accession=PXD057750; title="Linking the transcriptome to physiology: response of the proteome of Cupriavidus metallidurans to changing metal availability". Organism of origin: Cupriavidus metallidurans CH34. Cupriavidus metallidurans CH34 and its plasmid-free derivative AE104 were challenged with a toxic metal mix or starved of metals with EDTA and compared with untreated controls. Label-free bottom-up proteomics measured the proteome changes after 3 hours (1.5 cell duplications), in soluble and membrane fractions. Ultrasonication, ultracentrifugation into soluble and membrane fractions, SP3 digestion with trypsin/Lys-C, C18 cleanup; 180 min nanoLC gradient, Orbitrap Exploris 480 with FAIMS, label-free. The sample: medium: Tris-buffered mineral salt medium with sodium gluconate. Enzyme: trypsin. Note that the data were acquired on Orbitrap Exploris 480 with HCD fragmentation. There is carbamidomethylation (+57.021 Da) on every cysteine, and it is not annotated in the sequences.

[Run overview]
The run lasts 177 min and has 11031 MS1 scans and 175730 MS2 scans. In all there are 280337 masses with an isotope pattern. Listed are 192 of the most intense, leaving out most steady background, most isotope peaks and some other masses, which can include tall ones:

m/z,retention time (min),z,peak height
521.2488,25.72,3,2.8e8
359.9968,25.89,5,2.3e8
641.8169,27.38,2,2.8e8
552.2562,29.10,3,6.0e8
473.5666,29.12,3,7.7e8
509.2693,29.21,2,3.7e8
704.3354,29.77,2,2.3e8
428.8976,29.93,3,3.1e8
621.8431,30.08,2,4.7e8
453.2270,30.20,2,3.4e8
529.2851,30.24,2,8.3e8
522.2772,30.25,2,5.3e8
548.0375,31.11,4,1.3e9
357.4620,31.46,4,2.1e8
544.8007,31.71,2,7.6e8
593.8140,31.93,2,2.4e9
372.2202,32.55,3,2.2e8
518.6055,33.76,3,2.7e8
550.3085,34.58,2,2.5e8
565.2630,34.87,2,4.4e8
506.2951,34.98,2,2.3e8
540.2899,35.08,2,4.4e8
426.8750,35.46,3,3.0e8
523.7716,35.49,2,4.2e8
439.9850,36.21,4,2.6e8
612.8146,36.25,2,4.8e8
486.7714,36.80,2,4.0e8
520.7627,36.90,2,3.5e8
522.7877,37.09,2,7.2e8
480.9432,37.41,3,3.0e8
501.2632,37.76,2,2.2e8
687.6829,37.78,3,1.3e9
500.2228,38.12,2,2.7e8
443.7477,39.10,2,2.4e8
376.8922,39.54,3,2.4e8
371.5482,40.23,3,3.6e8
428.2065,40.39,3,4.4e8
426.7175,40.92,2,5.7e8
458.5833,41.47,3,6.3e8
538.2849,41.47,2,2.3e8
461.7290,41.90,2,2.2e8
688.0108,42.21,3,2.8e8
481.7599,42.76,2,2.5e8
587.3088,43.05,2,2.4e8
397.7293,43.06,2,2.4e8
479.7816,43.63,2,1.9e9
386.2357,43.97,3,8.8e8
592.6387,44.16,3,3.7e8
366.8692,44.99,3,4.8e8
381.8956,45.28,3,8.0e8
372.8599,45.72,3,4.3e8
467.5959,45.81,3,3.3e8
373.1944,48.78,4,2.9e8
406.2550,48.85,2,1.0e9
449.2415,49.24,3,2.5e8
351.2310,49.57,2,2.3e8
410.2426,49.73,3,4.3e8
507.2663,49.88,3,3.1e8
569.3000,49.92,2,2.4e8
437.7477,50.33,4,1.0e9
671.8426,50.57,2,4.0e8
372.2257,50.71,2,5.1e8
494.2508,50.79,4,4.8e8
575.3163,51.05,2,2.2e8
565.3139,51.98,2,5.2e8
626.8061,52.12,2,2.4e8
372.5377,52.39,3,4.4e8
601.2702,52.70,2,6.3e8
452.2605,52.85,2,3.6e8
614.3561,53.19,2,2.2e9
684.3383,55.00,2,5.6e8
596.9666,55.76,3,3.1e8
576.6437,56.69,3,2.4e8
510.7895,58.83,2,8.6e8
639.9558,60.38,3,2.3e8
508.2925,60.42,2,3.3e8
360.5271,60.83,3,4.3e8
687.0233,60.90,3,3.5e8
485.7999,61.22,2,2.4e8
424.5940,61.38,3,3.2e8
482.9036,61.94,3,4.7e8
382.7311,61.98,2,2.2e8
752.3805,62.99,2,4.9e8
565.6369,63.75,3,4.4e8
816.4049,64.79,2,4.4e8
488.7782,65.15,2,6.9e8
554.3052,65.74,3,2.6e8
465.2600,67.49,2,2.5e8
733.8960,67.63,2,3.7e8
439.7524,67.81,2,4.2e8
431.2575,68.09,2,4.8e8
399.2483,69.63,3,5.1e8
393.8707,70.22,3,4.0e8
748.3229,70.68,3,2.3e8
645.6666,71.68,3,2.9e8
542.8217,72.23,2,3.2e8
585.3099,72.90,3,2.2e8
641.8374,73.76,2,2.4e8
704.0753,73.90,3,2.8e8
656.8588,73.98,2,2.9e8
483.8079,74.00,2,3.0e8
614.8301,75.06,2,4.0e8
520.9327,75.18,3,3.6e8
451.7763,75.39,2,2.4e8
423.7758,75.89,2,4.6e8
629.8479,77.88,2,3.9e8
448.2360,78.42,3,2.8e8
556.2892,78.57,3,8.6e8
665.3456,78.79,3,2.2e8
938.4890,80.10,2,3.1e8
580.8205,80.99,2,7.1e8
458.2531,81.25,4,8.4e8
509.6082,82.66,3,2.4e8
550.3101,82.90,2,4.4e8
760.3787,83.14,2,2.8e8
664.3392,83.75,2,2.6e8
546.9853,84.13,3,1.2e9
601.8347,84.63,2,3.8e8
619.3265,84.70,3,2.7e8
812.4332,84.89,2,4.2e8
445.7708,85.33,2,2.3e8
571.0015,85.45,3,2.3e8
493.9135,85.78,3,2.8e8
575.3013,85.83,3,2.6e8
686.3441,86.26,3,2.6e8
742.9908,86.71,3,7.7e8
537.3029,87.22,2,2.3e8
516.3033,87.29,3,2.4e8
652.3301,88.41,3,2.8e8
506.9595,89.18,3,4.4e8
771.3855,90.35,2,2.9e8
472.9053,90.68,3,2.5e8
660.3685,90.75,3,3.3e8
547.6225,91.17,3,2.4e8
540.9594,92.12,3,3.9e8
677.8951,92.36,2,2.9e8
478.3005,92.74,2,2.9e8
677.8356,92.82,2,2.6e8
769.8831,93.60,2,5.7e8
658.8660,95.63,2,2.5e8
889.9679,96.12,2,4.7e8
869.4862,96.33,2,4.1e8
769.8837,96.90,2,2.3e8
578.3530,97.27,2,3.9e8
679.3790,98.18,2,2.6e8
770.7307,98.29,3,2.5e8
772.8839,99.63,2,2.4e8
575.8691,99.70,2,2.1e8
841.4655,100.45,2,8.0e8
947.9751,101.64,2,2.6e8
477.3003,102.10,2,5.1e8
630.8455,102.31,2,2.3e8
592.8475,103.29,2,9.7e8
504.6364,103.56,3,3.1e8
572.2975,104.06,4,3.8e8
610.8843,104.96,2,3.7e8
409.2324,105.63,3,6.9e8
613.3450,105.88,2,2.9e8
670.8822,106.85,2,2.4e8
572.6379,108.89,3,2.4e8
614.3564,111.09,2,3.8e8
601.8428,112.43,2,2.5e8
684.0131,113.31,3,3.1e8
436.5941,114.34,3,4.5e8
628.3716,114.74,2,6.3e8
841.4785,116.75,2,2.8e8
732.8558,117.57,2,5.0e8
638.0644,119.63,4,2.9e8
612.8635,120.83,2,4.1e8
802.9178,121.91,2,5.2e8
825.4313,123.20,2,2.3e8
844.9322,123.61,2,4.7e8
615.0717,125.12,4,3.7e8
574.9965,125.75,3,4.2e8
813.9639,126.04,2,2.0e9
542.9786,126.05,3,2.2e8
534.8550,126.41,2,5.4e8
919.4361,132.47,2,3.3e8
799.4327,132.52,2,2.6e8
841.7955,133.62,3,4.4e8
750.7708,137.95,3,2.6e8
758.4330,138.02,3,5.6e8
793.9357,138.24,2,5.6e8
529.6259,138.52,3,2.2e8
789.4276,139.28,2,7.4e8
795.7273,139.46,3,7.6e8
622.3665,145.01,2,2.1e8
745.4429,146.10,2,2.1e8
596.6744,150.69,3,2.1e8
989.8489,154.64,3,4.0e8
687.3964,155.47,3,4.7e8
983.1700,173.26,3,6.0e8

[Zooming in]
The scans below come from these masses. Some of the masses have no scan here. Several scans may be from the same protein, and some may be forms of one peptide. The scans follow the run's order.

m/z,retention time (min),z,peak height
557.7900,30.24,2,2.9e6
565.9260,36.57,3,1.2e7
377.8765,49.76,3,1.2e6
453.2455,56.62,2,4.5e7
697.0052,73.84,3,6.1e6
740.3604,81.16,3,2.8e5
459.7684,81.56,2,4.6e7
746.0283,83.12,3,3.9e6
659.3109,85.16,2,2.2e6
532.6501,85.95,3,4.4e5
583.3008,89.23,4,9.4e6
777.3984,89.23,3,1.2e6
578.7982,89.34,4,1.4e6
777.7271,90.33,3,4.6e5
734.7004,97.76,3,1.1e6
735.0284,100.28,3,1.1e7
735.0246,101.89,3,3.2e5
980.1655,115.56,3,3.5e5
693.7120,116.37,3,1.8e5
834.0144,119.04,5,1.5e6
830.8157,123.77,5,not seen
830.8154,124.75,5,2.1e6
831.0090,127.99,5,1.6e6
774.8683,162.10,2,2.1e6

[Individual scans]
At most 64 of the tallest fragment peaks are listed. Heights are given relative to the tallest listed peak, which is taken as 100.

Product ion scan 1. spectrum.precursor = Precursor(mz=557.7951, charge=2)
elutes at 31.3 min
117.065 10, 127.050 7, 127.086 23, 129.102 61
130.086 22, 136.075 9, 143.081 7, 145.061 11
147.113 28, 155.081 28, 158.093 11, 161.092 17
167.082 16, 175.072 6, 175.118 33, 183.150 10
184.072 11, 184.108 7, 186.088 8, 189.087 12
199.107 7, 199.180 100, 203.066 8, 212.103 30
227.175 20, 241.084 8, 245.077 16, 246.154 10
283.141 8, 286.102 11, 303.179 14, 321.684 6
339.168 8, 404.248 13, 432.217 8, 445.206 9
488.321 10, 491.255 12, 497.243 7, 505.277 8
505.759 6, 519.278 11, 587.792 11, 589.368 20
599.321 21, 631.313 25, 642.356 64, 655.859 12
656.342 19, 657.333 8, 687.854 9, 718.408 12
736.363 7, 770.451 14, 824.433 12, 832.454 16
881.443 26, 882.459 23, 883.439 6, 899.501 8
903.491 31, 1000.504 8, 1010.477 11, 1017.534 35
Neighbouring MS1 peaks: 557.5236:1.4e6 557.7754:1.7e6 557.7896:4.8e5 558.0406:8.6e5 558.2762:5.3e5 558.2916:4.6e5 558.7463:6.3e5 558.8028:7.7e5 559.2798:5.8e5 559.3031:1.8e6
Sequence: PNANETLTVR 99%
Peak assignments:
1017.534: y9
175.118: y1
903.491: y8
212.103: b2
589.368: y5
832.454: y7
718.408: y6
158.093: y1-NH3
488.321: y4
1000.504: y9-NH3
283.141: b3
184.108: a2

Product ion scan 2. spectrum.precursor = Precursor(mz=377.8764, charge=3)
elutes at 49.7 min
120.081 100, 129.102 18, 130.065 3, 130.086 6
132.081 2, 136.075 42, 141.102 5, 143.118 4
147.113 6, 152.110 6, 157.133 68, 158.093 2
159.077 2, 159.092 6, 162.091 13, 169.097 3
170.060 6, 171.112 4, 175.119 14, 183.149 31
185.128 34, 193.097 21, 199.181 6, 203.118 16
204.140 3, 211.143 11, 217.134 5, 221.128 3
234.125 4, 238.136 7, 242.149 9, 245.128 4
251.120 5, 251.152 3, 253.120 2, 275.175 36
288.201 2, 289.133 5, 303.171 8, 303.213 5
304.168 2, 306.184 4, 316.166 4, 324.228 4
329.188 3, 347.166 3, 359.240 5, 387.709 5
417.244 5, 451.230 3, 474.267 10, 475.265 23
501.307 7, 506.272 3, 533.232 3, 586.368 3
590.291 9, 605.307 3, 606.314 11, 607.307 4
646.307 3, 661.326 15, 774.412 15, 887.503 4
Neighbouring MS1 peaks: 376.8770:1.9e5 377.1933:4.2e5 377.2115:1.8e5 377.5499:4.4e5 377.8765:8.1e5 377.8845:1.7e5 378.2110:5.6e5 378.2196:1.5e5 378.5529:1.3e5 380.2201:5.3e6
Sequence: FPILADGDRK 99%
Peak assignments:
120.081: imm. F
475.265: y4
129.102: y1-H2O
661.326: y6
774.412: y7
590.291: y5
238.136: y4++
147.113: y1
130.086: y1-NH3
152.110: y2++
387.709: y7++
217.134: a2
303.213: y2
245.128: b2
887.503: y8
324.228: internal PIL

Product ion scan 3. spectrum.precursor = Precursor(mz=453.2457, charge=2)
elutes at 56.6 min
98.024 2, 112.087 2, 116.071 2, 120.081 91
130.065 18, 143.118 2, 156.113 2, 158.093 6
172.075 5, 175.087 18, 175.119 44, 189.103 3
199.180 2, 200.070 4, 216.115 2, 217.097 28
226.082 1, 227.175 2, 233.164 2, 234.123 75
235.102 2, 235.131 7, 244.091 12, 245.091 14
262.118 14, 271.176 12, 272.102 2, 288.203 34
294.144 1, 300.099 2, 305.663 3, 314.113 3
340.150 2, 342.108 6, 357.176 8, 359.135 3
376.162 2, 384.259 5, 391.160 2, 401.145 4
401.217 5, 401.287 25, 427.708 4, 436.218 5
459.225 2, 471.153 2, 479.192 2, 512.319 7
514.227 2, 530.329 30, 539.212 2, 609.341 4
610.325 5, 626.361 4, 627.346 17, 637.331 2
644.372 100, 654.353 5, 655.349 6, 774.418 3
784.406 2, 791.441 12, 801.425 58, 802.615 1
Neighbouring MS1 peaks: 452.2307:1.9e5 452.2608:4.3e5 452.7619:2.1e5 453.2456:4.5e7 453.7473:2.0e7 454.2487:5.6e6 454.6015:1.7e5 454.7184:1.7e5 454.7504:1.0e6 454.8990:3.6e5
Sequence: NFNEILR 99%
Peak assignments:
644.372: y5
120.081: imm. F
234.123: a2
175.119: y1
288.203: y2
530.329: y4
401.287: y3
627.346: y5-NH3
262.118: b2
245.091: b2-NH3
791.441: y6
271.176: y2-NH3
244.091: internal NE
357.176: internal NEI
512.319: y4-H2O
158.093: y1-NH3
384.259: y3-NH3
626.361: y5-H2O
359.135: b3-NH3
774.418: y6-NH3
376.162: b3
112.087: imm. R-NH3
227.175: internal IL
199.180: internal IL-CO
391.160: internal FNE
226.082: internal NE-H2O

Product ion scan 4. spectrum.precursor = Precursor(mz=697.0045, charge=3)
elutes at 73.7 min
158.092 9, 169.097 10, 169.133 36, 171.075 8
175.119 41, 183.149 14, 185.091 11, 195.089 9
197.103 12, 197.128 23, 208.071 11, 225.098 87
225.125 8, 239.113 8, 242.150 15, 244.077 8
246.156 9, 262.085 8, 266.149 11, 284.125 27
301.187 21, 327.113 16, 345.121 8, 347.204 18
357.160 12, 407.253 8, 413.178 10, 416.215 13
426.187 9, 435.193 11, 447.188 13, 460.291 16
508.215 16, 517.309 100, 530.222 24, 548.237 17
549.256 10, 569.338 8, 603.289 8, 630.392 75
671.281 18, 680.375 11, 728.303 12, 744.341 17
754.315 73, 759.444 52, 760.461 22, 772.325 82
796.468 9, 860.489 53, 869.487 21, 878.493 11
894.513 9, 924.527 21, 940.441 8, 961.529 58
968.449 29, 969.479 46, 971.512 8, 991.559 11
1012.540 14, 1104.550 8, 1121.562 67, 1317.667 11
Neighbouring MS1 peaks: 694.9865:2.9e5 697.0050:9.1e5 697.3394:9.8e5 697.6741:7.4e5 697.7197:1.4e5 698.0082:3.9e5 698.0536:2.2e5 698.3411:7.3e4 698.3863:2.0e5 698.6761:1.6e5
Sequence: SHPADYTPVCTTELGLTAR 99%
Peak assignments:
517.309: y5
225.098: b2
772.325: b7
630.392: y6
754.315: b7-H2O
1121.562: y10
961.529: y9
860.489: y8
759.444: y7
175.119: y1
169.133: internal PV-CO
968.449: b9
284.125: internal PAD
197.128: internal PV
671.281: b6
347.204: y3
548.237: internal PADYT
460.291: y4
508.215: b5
447.188: internal PADY
197.103: a2
357.160: internal PVC
435.193: b8++
169.097: internal PA
246.156: y2
426.187: b8-H2O++
158.092: y1-NH3
262.085: internal CT
244.077: internal CT-H2O

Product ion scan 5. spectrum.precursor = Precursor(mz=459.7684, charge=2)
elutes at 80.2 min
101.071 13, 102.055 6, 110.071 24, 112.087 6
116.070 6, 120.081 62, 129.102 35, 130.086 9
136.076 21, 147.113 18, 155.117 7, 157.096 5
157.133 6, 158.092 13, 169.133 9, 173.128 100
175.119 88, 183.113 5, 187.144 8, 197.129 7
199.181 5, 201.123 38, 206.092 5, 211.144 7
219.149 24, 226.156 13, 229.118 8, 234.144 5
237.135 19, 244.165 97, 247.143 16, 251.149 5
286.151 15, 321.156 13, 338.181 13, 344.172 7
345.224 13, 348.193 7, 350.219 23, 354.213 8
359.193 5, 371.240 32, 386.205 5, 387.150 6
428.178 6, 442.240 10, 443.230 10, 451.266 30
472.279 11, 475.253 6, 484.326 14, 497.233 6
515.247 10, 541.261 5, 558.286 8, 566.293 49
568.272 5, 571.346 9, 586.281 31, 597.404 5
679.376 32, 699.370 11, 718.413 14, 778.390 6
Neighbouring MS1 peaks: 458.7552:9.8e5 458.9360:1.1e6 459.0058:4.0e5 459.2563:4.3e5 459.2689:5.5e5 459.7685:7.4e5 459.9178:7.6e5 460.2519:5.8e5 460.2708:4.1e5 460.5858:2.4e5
Sequence: SLFVIDPK 99%
Peak assignments:
173.128: a2
244.165: y2
120.081: imm. F
201.123: b2
129.102: y1-H2O
147.113: y1
718.413: y6
226.156: y2-H2O
472.279: y4
571.346: y5
130.086: y1-NH3
348.193: b3
475.253: internal FVID
359.193: y3
183.113: b2-H2O
Likely interfering peptide: KADAEAILDIYR/3 at m/z 459.92, with y1 175.119, y2 338.181, b4 386.205, y3 451.266, b5 515.247, y4 566.293, b6 586.281, y5 679.376, b7 699.370

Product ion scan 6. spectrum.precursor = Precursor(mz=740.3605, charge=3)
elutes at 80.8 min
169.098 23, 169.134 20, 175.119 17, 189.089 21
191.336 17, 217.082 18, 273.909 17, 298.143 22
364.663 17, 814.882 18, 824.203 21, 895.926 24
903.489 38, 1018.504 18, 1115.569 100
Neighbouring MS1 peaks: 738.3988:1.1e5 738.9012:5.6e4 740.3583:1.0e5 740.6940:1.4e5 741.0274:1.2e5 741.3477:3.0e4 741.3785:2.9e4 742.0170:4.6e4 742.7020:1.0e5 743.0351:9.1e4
Sequence: VSELYDM[+15.9949]IHPN[+0.9840]ANETLTVR 80%
Peak assignments:
1115.569: y10
903.489: y8
895.926: y15++
169.098: b2-H2O
298.143: b3-H2O
189.089: internal SE-CO
217.082: internal SE
175.119: y1

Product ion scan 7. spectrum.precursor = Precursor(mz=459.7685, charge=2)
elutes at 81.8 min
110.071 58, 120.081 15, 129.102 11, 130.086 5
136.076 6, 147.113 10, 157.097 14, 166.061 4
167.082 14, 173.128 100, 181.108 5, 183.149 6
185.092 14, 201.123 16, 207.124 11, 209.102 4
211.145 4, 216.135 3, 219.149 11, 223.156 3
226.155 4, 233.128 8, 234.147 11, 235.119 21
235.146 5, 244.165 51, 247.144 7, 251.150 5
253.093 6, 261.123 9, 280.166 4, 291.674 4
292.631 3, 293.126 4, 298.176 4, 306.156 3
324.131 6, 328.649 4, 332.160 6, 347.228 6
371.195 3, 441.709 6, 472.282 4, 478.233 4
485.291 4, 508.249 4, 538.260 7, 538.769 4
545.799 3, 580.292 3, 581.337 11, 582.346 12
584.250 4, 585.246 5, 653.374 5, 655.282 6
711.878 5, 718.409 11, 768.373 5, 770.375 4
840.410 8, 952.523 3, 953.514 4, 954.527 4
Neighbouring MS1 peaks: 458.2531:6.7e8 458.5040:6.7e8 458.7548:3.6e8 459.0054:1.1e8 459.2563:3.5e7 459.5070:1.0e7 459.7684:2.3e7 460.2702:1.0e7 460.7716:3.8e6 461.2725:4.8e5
The same precursor as scan 5, but 2 min later. Shared peaks include that scan's b2, y1, y2 and y6.
Sequence: SLFVIDPK 95%
Peak assignments:
173.128: a2
244.165: y2
201.123: b2
120.081: imm. F
718.409: y6
129.102: y1-H2O
147.113: y1
130.086: y1-NH3
226.155: y2-H2O

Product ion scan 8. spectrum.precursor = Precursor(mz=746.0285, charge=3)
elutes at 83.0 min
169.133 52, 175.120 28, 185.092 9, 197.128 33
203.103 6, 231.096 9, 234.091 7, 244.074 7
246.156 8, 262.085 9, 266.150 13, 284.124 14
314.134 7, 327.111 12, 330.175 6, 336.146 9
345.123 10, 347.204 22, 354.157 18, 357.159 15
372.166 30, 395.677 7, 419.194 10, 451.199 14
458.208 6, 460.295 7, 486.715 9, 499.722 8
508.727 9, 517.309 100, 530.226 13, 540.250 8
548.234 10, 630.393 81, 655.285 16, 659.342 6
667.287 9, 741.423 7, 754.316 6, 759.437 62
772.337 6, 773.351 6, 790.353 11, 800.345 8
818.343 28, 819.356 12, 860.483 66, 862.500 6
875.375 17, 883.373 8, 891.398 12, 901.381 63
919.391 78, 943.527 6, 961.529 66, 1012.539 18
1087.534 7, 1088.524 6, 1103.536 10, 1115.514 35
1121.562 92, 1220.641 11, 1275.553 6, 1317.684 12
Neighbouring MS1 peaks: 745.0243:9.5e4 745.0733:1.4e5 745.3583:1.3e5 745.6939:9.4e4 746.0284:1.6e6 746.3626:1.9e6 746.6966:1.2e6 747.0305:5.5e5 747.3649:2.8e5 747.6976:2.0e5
Against scan 4, this peptide measures about 147.07 Da heavier. Shared peaks include that scan's y2, y3, y5, y6, y7, y8, y9 and y10. Moved by the same mass, divided by the ion's charge: scan 4's b2 to 372.166 (b3 here), b5 to 655.285 (b6 here), b6 to 818.343 (b7 here), b7 to 919.391 (b8 here), b8++ to 508.727 (b9++ here).
Sequence: FSHPADYTPVCTTELGLTAR 99%
Peak assignments:
517.309: y5
1121.562: y10
630.393: y6
919.391: b8
860.483: y8
961.529: y9
901.381: b8-H2O
759.437: y7
169.133: internal PV-CO
1115.514: b10
197.128: internal PV
372.166: b3
175.120: y1
818.343: b7
347.204: y3
354.157: b3-H2O
655.285: b6
357.159: internal PVC
451.199: b8-H2O++
284.124: internal PAD
1317.684: y12
891.398: a8
1220.641: y11
790.353: a7
548.234: internal PADYT
508.727: b9++
262.085: internal CT
231.096: internal TE
185.092: internal TT-H2O
540.250: b5
499.722: b9-H2O++
800.345: b7-H2O
246.156: y2
234.091: internal CT-CO
741.423: y7-H2O
244.074: internal CT-H2O
943.527: y9-H2O
330.175: y3-NH3
458.208: internal TPVC
659.342: y12++
203.103: internal TT
1275.553: b11

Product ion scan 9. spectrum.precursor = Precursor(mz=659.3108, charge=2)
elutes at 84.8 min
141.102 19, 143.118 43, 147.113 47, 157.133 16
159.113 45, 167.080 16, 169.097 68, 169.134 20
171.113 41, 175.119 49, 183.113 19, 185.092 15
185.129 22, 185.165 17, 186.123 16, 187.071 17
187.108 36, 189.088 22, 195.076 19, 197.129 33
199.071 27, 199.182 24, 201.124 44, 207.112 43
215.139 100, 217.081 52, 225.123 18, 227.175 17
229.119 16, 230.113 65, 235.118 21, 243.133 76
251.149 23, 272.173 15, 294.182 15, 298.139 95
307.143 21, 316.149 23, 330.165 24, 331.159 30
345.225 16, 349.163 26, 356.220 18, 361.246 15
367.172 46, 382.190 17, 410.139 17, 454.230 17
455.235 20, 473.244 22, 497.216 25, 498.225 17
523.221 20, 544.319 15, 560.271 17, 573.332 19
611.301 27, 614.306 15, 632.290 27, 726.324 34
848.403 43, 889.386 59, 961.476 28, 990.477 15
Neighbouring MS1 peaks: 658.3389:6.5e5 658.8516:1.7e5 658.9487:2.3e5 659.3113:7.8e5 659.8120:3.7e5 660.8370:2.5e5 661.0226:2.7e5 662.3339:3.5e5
Sequence: VSELYDMIHPN 99%
Peak assignments:
298.139: b3-H2O
169.097: b2-H2O
230.113: y2
889.386: y7
367.172: y3
159.113: a2
187.108: b2
726.324: y6
611.301: y5
349.163: y3-H2O
497.216: internal DMIH
330.165: internal SEL
316.149: b3
523.221: internal LYDM
382.190: internal MIH
410.139: internal YDM

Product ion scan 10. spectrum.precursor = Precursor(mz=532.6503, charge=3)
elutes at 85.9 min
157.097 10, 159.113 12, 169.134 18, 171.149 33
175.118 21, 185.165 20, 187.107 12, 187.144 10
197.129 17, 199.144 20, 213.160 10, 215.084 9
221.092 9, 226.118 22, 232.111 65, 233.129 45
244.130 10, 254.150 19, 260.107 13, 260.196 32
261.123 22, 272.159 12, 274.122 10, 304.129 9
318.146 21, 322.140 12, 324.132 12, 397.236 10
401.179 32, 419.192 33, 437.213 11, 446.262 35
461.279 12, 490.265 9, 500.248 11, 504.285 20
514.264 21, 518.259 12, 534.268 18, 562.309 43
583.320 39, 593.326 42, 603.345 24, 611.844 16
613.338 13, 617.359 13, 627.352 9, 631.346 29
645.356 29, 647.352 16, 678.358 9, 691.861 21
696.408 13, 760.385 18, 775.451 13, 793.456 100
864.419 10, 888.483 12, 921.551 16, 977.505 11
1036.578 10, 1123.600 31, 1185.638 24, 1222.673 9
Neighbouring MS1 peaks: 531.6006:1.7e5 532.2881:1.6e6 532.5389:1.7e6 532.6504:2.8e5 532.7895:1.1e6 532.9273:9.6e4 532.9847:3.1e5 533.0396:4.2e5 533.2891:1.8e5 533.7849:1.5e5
Sequence: VVIVPSLKDEEVIR 90%
Peak assignments:
593.326: y10++
171.149: a2
645.356: y5
1185.638: y10
175.118: y1
199.144: b2
760.385: y6
888.483: y7
627.352: y5-H2O

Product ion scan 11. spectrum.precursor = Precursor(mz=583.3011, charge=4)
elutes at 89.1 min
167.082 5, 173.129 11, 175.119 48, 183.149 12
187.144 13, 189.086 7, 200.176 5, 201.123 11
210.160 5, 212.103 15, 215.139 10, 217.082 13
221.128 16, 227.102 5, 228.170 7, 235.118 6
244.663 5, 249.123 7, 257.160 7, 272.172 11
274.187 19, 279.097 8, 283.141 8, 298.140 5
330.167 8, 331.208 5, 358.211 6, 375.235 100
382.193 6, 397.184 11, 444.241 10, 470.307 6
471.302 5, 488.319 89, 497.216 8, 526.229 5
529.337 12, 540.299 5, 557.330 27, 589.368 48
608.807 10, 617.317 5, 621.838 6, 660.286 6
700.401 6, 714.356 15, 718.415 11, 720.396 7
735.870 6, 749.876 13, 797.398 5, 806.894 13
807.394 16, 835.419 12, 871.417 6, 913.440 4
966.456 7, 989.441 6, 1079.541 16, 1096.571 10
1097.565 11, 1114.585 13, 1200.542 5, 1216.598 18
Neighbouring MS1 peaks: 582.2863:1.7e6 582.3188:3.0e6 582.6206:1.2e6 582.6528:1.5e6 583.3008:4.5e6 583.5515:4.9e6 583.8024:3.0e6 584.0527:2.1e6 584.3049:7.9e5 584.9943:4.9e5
Compared with scan 1, this peptide measures about 1215.60 Da heavier. The peaks in common include scan 1's y1, y4, y5 and y6.
Sequence: KVSELYDMIHPNANETLTVR 99%
Peak assignments:
375.235: y3
488.319: y4
175.119: y1
589.368: y5
557.330: b5
274.187: y2
1216.598: b10
1079.541: b9
807.394: b14++ isotope
714.356: b12++
212.103: internal PN
806.894: b14++
1114.585: y10
749.876: b13++
217.082: internal SE
187.144: internal TL-CO
529.337: a5
835.419: b7
173.129: internal TV-CO
718.415: y6
1097.565: y10-NH3
397.184: internal PNAN
201.123: internal TV
1096.571: y10-H2O
608.807: b10++
215.139: internal TL
444.241: b4
497.216: internal DMIH
283.141: internal PNA
279.097: internal YD
330.167: internal SEL
257.160: y2-NH3
228.170: b2
966.456: b8
189.086: internal SE-CO
720.396: b6
235.118: internal HP
700.401: y6-H2O
871.417: b15++
358.211: y3-NH3
470.307: y4-H2O
382.193: internal MIH
617.317: y11-H2O++
526.229: internal PNANE
244.663: y4++
540.299: b5-NH3
210.160: b2-H2O
797.398: y14-NH3++
471.302: y4-NH3
200.176: a2
913.440: b16-NH3++

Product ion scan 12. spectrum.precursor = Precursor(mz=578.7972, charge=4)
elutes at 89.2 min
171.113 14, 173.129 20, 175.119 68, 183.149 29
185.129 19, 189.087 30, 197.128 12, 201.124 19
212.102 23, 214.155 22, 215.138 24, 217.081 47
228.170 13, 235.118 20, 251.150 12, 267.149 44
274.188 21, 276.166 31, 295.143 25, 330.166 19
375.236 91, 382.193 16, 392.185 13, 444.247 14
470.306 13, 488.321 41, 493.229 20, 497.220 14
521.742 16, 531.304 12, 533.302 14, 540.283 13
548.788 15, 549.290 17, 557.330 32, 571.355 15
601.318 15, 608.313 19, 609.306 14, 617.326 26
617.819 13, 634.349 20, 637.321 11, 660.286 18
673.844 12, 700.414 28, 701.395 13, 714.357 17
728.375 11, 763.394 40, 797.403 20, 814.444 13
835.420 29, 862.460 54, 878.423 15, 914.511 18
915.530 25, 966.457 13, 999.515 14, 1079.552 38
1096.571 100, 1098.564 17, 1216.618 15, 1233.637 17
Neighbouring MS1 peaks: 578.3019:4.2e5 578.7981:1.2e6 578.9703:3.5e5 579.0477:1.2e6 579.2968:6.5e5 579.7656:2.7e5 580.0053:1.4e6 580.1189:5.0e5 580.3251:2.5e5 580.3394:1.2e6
Against scan 11, this peptide measures about 18.02 Da lighter. Shared peaks include scan 11's b8, b9, b10, b12++, y1, y2, y3 and y4. Shifted by that mass: that scan's y5 to 571.355, y10 to 1096.571.
Sequence: KVSELYDMIHPNANET[-18.0106]LTVR 85%
Peak assignments:
1096.571: y10
375.236: y3
175.119: y1
217.081: internal SE
488.321: y4
1079.552: b9
557.330: b5
189.087: internal SE-CO
835.420: b7
617.326: y11++
215.138: internal LT
212.102: internal PN
274.188: y2
173.129: internal TV-CO
493.229: internal SELY
797.403: y7-NH3
235.118: internal HP
201.124: internal TV
330.166: internal SEL
608.313: y11-H2O++
1233.637: y11
714.357: b12++
549.290: y10++ isotope
382.193: internal MIH
548.788: y10++
1216.618: b10
878.423: y15++
571.355: y5
497.220: internal DMIH
999.515: y9
444.247: b4
392.185: internal LYD
814.444: y7
966.457: b8
470.306: y4-H2O
228.170: b2
540.283: b9++
251.150: internal IH
197.128: internal T[-18.0106]L

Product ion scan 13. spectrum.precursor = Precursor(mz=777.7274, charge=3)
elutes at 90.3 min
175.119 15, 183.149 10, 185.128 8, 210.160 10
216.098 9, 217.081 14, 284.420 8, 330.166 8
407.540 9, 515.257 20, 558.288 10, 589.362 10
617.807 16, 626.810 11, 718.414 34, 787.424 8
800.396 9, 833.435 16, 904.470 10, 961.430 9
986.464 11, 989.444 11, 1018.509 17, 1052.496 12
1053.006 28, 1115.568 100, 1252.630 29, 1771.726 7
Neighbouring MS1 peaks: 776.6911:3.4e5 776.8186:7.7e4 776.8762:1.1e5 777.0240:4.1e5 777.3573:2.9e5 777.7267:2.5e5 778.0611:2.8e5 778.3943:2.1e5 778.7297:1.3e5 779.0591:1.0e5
Compared with scan 11, the neutral mass is about 0.99 Da heavier. The peaks in common include scan 11's y1, y5 and y6. Shifted by that mass: scan 11's y10 to 1115.568.
Sequence: KVSELYDMIHPNAN[+0.9840]ETLTVR 90%
Peak assignments:
1115.568: y10
718.414: y6
1252.630: y11
1053.006: y18++ isotope
1018.509: y9
617.807: y11-H2O++
833.435: y7
175.119: y1
217.081: internal SE
1052.496: y18++
626.810: y11++
558.288: y10++
589.362: y5
904.470: y8
210.160: b2-H2O
330.166: internal SEL

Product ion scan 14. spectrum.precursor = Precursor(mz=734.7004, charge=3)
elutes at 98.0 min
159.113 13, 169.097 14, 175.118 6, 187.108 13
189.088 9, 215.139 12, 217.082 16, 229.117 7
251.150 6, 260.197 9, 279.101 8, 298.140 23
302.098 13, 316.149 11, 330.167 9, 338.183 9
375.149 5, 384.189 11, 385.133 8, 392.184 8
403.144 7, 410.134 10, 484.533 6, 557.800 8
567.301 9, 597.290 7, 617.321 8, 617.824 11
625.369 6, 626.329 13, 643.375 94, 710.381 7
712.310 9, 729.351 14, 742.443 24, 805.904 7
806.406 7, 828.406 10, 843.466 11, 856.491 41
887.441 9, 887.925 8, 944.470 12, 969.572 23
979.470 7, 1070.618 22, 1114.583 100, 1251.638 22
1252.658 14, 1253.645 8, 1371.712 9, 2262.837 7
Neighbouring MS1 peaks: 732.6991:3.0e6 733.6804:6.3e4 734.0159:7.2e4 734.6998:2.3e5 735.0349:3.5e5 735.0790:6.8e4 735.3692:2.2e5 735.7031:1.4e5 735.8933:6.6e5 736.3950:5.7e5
Relative to scan 11, this peptide measures about 128.10 Da lighter. The peaks in common include scan 11's y1 and y10. Moved by the same mass: that scan's b4 to 316.149 (b3 here).
Sequence: VSELYDMIHPNANETLTVR 90%
Peak assignments:
1114.583: y10
298.140: b3-H2O
1251.638: y11
169.097: b2-H2O
187.108: b2
626.329: y11++
159.113: a2
316.149: b3
617.824: y11-NH3++
887.441: y15++
330.167: internal SEL
392.184: internal LYD
557.800: y10++
617.321: y11-H2O++
806.406: y14++ isotope
805.904: y14++
175.118: y1

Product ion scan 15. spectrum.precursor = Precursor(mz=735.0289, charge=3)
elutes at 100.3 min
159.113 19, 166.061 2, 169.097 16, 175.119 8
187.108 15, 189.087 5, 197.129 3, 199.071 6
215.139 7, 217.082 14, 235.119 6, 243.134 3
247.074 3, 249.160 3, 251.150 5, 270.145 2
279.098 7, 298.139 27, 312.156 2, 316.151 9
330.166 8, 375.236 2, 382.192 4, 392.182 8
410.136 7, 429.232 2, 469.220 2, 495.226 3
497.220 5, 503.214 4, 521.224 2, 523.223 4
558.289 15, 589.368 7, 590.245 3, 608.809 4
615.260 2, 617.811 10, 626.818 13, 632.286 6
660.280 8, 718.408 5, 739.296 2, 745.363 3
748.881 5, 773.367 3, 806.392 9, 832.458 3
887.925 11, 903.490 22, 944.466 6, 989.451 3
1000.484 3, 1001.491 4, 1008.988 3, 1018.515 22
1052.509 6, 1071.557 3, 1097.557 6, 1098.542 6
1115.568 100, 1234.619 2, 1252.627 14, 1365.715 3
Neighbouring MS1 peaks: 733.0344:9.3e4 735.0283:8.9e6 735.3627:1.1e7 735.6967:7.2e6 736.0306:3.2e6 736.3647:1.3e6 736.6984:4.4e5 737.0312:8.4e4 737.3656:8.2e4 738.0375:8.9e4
Relative to scan 14, this peptide measures about 0.99 Da heavier. Recurring here: that scan's b2, b3 and y1. Shifted by that mass, divided by the ion's charge: that scan's y10 to 1115.568, y10++ to 558.289, y11 to 1252.627, y11++ to 626.818, y14++ to 806.392.
Sequence: VSELYDMIHPN[+0.9840]ANETLTVR 99%
Peak assignments:
1115.568: y10
298.139: b3-H2O
903.490: y8
1018.515: y9
159.113: a2
169.097: b2-H2O
187.108: b2
558.289: y10++
1252.627: y11
217.082: internal SE
626.818: y11++
887.925: y15++
617.811: y11-H2O++
316.151: b3
806.392: y14++
392.182: internal LYD
330.166: internal SEL
175.119: y1
410.136: internal YDM
215.139: internal TL
589.368: y5
279.098: internal YD
1097.557: y10-H2O
944.466: y16++
1098.542: y10-NH3
1052.509: y18++
199.071: internal SE-H2O
235.119: internal HP
189.087: internal SE-CO
718.408: y6
497.220: internal DMIH
251.150: internal IH
748.881: y13++
1001.491: y9-NH3
382.192: internal MIH
523.223: internal LYDM
1008.988: y17++
243.134: internal EL
1365.715: y12
1000.484: y17-NH3++
197.129: internal TL-H2O
247.074: internal DM
832.458: y7
521.224: internal ELYD
375.236: y3
312.156: internal SEL-H2O
429.232: b4
1234.619: y11-H2O

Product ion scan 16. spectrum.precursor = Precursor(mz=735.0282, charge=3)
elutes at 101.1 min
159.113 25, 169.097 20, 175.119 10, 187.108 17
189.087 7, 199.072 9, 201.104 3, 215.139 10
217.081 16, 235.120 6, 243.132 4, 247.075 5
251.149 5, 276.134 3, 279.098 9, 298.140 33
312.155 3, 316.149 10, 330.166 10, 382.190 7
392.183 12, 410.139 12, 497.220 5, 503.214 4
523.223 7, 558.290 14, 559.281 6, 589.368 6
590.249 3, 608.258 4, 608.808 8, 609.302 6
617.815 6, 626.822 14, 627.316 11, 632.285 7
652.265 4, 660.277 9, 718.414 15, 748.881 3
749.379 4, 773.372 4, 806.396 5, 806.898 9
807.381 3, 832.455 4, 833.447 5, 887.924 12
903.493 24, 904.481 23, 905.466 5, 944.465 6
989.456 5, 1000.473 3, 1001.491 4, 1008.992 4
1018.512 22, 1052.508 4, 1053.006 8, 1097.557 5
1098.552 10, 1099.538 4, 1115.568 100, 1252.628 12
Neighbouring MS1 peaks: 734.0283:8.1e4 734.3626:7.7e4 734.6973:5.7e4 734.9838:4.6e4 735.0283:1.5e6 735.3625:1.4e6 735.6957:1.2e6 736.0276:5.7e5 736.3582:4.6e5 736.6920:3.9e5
The same precursor as scan 15. Shared peaks include that scan's y11, y11++, y13++, y14++, y15++, y16++, y17++ and y18++.
Sequence: VSELYDMIHPN[+0.9840]ANETLTVR 75%; VSELYDMIHPNAN[+0.9840]ETLTVR 20%
These differ only in where the modification sits.
Peak assignments, assuming the first:
1115.568: y10
298.140: b3-H2O
159.113: a2
903.493: y8
1018.512: y9
169.097: b2-H2O
187.108: b2
217.081: internal SE
718.414: y6
558.290: y10++
626.822: y11++
410.139: internal YDM
392.183: internal LYD
887.924: y15++
1252.628: y11
316.149: b3
175.119: y1
330.166: internal SEL
1098.552: y10-NH3
215.139: internal TL
279.098: internal YD
806.898: y14++ isotope
199.072: internal SE-H2O
1053.006: y18++ isotope
189.087: internal SE-CO
382.190: internal MIH
523.223: internal LYDM
617.815: y11-H2O++
589.368: y5
235.120: internal HP
944.465: y16++
251.149: internal IH
497.220: internal DMIH
1097.557: y10-H2O
247.075: internal DM
806.396: y14++
1008.992: y17++
832.455: y7
1052.508: y18++
749.379: y13++ isotope
243.132: internal EL
1001.491: y9-NH3
748.881: y13++
1000.473: y17-NH3++
312.155: internal SEL-H2O

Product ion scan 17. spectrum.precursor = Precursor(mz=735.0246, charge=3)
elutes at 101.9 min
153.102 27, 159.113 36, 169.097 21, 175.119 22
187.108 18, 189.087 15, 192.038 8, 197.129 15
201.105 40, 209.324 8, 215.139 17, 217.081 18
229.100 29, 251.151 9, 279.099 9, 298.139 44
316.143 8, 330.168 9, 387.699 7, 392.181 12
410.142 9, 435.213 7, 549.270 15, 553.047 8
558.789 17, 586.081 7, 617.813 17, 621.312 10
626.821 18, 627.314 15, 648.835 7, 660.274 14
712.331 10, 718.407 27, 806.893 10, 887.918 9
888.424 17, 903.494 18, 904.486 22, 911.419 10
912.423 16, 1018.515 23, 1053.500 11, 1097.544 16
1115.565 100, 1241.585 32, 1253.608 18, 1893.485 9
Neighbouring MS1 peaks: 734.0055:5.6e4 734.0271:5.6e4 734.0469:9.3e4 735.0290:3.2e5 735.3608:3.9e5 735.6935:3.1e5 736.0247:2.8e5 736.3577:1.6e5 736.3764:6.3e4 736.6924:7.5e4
Same precursor as scan 15, but 2 min later. The peaks in common include that scan's b2, y1, y6, y8, y9, y10, y11++ and y15++.
Sequence: VSELYDMIHPN[+0.9840]ANETLTVR 65%; VSELYDMIHPNAN[+0.9840]ETLTVR 20%
These differ only in where the modification sits.
Peak assignments, assuming the first:
1115.565: y10
298.139: b3-H2O
159.113: a2
718.407: y6
1018.515: y9
175.119: y1
169.097: b2-H2O
187.108: b2
626.821: y11++
217.081: internal SE
903.494: y8
215.139: internal TL
617.813: y11-H2O++
888.424: y15++ isotope
1097.544: y10-H2O
197.129: internal TL-H2O
189.087: internal SE-CO
392.181: internal LYD
887.918: y15++
251.151: internal IH
330.168: internal SEL
279.099: internal YD

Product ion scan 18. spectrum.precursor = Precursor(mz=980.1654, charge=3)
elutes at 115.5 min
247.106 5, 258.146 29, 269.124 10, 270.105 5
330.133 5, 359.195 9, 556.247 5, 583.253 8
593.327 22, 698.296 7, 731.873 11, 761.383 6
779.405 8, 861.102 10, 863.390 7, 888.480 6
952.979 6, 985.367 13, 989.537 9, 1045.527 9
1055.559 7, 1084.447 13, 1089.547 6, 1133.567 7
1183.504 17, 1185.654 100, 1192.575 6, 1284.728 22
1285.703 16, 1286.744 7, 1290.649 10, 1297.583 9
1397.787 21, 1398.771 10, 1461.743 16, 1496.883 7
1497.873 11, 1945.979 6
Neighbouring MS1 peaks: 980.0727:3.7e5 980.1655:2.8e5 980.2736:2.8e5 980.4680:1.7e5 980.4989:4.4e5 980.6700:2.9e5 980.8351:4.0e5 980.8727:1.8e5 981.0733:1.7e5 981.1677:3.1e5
Compared with scan 10, this peptide measures about 1342.55 Da heavier. Shared peaks include that scan's y7, y10 and y10++.
Sequence: SVATPGNWQDGDDVVIVPSLKDEEVIR 90%
Peak assignments:
1185.654: y10
258.146: b3
1284.728: y11
593.327: y10++
1397.787: y12
269.124: internal PGN
1290.649: y23++
359.195: b4
1496.883: y13
698.296: internal PGNWQD
888.480: y7
330.133: internal DDV

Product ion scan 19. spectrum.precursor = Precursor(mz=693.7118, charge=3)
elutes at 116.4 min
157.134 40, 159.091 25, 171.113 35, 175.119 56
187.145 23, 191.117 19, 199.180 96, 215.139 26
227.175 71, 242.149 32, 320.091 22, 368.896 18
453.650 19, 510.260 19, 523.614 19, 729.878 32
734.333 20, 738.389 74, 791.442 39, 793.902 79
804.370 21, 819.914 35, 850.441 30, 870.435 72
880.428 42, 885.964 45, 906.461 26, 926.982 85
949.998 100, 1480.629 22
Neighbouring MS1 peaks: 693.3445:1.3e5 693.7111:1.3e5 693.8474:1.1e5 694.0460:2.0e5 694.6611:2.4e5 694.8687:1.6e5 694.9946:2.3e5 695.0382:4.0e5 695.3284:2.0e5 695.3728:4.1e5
Sequence: LIITYPASTGRN[+0.9840]FNEILR 80%; LIITYPASTGRNFN[+0.9840]EILR 5%
These differ only in where the modification sits.
Peak assignments, assuming the first:
199.180: a2
926.982: y16++
738.389: y13++
870.435: y15++
227.175: b2
175.119: y1
791.442: y6
819.914: y14++
729.878: y13-NH3++
906.461: y7
215.139: internal IT
187.145: internal IT-CO

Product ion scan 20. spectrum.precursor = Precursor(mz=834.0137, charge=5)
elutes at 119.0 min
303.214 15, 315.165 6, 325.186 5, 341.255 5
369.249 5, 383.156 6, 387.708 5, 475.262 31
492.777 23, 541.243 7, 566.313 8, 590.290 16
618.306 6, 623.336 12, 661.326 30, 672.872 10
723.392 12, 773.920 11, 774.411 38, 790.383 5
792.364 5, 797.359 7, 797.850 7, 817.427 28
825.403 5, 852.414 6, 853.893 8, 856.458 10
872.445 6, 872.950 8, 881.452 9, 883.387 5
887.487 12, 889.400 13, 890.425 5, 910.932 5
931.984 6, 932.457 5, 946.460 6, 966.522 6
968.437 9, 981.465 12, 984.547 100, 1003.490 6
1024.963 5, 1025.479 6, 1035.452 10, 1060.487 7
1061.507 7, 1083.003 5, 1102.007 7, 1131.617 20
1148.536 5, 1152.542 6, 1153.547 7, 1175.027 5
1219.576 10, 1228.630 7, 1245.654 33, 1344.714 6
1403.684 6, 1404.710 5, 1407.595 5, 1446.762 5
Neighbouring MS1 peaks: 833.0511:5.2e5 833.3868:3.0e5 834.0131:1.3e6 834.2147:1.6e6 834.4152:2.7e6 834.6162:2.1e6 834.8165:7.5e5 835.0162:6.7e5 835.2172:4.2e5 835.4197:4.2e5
Sequence: AIALSVDSVESHHGW[+15.9949]IQDINDTQSTTVNFPILADGDRK 30%
Peak assignments:
984.547: y9
774.411: y7
1245.654: y11
475.262: y4
661.326: y6
817.427: y15++
492.777: y9++
1131.617: y10
590.290: y5
303.214: y2
981.465: b18++
887.487: y8
723.392: y13++
623.336: y11++
773.920: y14++
672.872: y12++
881.452: y16++
566.313: y10++
872.950: y16-NH3++
1228.630: y11-NH3
1061.507: b29+++
1344.714: y12
315.165: internal TVN
966.522: y9-H2O
1403.684: b14
1152.542: b21++
931.984: y17++
872.445: y16-H2O++
369.249: b4
387.708: y7++
341.255: a4

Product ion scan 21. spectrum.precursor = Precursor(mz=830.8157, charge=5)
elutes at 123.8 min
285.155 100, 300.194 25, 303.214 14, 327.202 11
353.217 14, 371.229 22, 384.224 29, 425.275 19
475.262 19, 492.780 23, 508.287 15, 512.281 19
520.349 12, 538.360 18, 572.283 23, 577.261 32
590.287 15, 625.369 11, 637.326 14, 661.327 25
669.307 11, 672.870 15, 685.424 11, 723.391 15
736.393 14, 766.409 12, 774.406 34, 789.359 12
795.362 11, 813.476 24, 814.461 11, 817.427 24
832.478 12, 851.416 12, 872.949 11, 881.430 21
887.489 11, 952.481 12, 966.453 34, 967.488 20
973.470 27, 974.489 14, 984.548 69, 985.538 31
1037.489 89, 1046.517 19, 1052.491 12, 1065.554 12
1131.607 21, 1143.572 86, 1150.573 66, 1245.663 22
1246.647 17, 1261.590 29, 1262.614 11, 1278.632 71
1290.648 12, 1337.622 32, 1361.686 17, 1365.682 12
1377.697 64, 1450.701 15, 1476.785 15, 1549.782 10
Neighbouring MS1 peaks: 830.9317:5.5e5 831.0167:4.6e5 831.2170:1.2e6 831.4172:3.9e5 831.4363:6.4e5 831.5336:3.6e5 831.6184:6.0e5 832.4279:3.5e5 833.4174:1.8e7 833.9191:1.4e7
Against scan 2, the neutral mass is about 3018.43 Da heavier. Recurring here: that scan's y2, y4, y5, y6, y7 and y8.
Sequence: AIALSVDSVESHHGWIQDINDTQSTTVNFPILADGDRK 90%
Peak assignments:
984.548: y9
774.406: y7
985.538: b10
973.470: b18++
300.194: internal LSV
661.327: y6
817.427: y15++
572.283: y5-H2O
492.780: y9++
1245.663: y11
371.229: internal ALSV
1131.607: y10
475.262: y4
1046.517: y19++
590.287: y5
672.870: y12++
723.391: y13++
303.214: y2
1365.682: y24-NH3++
872.949: y16-NH3++
887.489: y8

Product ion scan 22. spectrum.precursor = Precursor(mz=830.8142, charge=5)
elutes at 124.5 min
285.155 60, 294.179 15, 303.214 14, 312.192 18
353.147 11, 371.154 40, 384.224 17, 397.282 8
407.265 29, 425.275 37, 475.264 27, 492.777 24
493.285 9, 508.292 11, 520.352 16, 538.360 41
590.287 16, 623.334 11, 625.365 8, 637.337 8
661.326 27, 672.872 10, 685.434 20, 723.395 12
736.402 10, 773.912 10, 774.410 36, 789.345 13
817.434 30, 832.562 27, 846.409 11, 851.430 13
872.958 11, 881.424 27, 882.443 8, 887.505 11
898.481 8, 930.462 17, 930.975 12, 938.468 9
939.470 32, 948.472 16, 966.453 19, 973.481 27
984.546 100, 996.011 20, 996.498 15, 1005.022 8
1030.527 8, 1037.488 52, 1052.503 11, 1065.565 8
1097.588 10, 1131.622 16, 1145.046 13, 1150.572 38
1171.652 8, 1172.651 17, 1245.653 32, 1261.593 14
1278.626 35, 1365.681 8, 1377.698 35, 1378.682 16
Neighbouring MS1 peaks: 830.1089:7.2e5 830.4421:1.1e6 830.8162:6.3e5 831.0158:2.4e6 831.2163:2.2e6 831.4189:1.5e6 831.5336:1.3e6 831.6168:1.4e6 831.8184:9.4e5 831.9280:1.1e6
Same precursor as scan 21. Shared peaks include that scan's y8, y9, y9++, y10, y11, y12++, y13++ and y15++.
Sequence: AIALSVDSVESHHGWIQDINDTQSTTVNFPILADGDRK 90%
Peak assignments:
984.546: y9
774.410: y7
1245.653: y11
817.434: y15++
475.264: y4
973.481: b18++
661.326: y6
492.777: y9++
1131.622: y10
590.287: y5
303.214: y2
723.395: y13++
887.505: y8
623.334: y11++
872.958: y16-NH3++
773.912: y14++
672.872: y12++
1365.681: y24-NH3++

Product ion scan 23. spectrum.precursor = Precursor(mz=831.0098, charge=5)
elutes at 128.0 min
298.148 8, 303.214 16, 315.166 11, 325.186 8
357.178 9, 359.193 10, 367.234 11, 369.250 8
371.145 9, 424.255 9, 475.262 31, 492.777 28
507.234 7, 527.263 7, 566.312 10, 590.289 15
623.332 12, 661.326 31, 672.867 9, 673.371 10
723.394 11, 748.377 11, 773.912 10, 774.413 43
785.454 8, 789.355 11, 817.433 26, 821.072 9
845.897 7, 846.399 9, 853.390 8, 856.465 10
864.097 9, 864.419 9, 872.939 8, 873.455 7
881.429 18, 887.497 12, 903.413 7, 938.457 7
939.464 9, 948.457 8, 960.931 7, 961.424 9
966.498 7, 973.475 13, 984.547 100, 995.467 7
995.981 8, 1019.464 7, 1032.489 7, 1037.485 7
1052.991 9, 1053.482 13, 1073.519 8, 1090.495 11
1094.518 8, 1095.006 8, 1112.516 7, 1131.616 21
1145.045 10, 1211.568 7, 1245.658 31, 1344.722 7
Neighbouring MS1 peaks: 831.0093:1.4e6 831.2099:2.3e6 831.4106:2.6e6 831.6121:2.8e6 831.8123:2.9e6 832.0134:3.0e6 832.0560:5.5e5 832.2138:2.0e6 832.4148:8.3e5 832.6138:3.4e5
Compared with scan 21, this peptide measures about 0.97 Da heavier. Shared peaks include that scan's y8, y9, y9++, y10, y11, y12++, y13++ and y15++.
Sequence: AIALSVDSVESHHGWIQDIN[+0.9840]DTQSTTVNFPILADGDRK 70%; AIALSVDSVESHHGWIQDINDTQ[+0.9840]STTVNFPILADGDRK 5%
These differ only in where the modification sits.
Peak assignments, assuming the first:
984.547: y9
774.413: y7
475.262: y4
1245.658: y11
661.326: y6
492.777: y9++
817.433: y15++
1131.616: y10
303.214: y2
590.289: y5
973.475: b18++
623.332: y11++
887.497: y8
315.166: internal TVN
723.394: y13++
773.912: y14++
566.312: y10++
1145.045: b21++
673.371: y12++ isotope
357.178: internal IQD
672.867: y12++
872.939: y16-NH3++
369.250: b4
1344.722: y12

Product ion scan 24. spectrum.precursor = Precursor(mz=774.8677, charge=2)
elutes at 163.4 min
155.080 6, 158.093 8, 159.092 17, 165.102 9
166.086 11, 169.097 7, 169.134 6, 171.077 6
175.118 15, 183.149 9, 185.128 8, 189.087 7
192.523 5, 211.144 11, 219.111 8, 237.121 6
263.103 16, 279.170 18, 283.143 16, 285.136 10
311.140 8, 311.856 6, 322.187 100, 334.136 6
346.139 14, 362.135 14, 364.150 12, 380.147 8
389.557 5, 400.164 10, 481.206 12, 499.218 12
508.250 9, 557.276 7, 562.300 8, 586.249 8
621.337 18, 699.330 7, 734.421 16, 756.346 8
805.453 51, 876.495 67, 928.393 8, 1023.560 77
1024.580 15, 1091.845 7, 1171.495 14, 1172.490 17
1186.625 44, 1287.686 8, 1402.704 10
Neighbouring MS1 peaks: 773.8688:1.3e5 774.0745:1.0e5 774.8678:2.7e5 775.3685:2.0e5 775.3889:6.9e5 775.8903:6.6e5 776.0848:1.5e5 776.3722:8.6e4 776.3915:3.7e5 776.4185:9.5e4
Sequence: FHDWLGDGWGVLF 99%
Peak assignments:
279.170: y2
621.337: y5
1172.490: b10 isotope
159.092: imm. W
1171.495: b10
166.086: y1
400.164: b3
285.136: b2
756.346: b6
928.393: b8
586.249: b4
699.330: b5

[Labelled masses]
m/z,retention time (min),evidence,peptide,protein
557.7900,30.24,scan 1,PNANETLTVR,Antioxidant protein LsfA (Q1LJZ7)
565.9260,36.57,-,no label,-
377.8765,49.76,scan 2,FPILADGDRK,Antioxidant protein LsfA (Q1LJZ7)
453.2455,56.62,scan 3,NFNEILR,Antioxidant protein LsfA (Q1LJZ7)
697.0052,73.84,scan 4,SHPADYTPVCTTELGLTAR,Antioxidant protein LsfA (Q1LJZ7)
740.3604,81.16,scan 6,VSELYDM[+15.9949]IHPN[+0.9840]ANETLTVR (uncertain),"Antioxidant protein LsfA (Q1LJZ7), if the peptide is right"
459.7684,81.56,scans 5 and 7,SLFVIDPK,Antioxidant protein LsfA (Q1LJZ7)
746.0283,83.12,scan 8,FSHPADYTPVCTTELGLTAR,Antioxidant protein LsfA (Q1LJZ7)
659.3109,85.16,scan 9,VSELYDMIHPN,Antioxidant protein LsfA (Q1LJZ7)
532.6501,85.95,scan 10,VVIVPSLKDEEVIR,Antioxidant protein LsfA (Q1LJZ7)
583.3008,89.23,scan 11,KVSELYDMIHPNANETLTVR,Antioxidant protein LsfA (Q1LJZ7)
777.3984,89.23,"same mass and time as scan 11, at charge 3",KVSELYDMIHPNANETLTVR,Antioxidant protein LsfA (Q1LJZ7)
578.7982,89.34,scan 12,KVSELYDMIHPNANET[-18.0106]LTVR,Antioxidant protein LsfA (Q1LJZ7)
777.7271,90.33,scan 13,KVSELYDMIHPNAN[+0.9840]ETLTVR,Antioxidant protein LsfA (Q1LJZ7)
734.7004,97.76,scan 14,VSELYDMIHPNANETLTVR,Antioxidant protein LsfA (Q1LJZ7)
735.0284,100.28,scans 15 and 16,VSELYDMIHPN[+0.9840]ANETLTVR,Antioxidant protein LsfA (Q1LJZ7)
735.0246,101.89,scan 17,VSELYDMIHPN[+0.9840]ANETLTVR (site uncertain),Antioxidant protein LsfA (Q1LJZ7)
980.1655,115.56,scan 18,SVATPGNWQDGDDVVIVPSLKDEEVIR,Antioxidant protein LsfA (Q1LJZ7)
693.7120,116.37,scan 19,LIITYPASTGRN[+0.9840]FNEILR (site uncertain),Antioxidant protein LsfA (Q1LJZ7)
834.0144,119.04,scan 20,AIALSVDSVESHHGW[+15.9949]IQDINDTQSTTVNFPILADGDRK (only a guess),"Antioxidant protein LsfA (Q1LJZ7), if the peptide is right"
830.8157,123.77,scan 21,AIALSVDSVESHHGWIQDINDTQSTTVNFPILADGDRK,Antioxidant protein LsfA (Q1LJZ7)
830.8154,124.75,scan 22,AIALSVDSVESHHGWIQDINDTQSTTVNFPILADGDRK,Antioxidant protein LsfA (Q1LJZ7)
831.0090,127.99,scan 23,AIALSVDSVESHHGWIQDIN[+0.9840]DTQSTTVNFPILADGDRK (uncertain),"Antioxidant protein LsfA (Q1LJZ7), if the peptide is right"
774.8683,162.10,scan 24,FHDWLGDGWGVLF,Antioxidant protein LsfA (Q1LJZ7)

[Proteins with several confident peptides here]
- Scans 1, 2, 3, 4, 5, 7, 8, 9, 10, 11, 12, 13, 14, 15, 16, 17, 18, 19, 21, 22 and 24: 14 peptides of Antioxidant protein LsfA (Rmet_2654, Q1LJZ7). These scans cover residues 23-54, 66-130, 135-152 and 164-190 of its 212 residues. Scans 6, 20 and 23 may belong here too.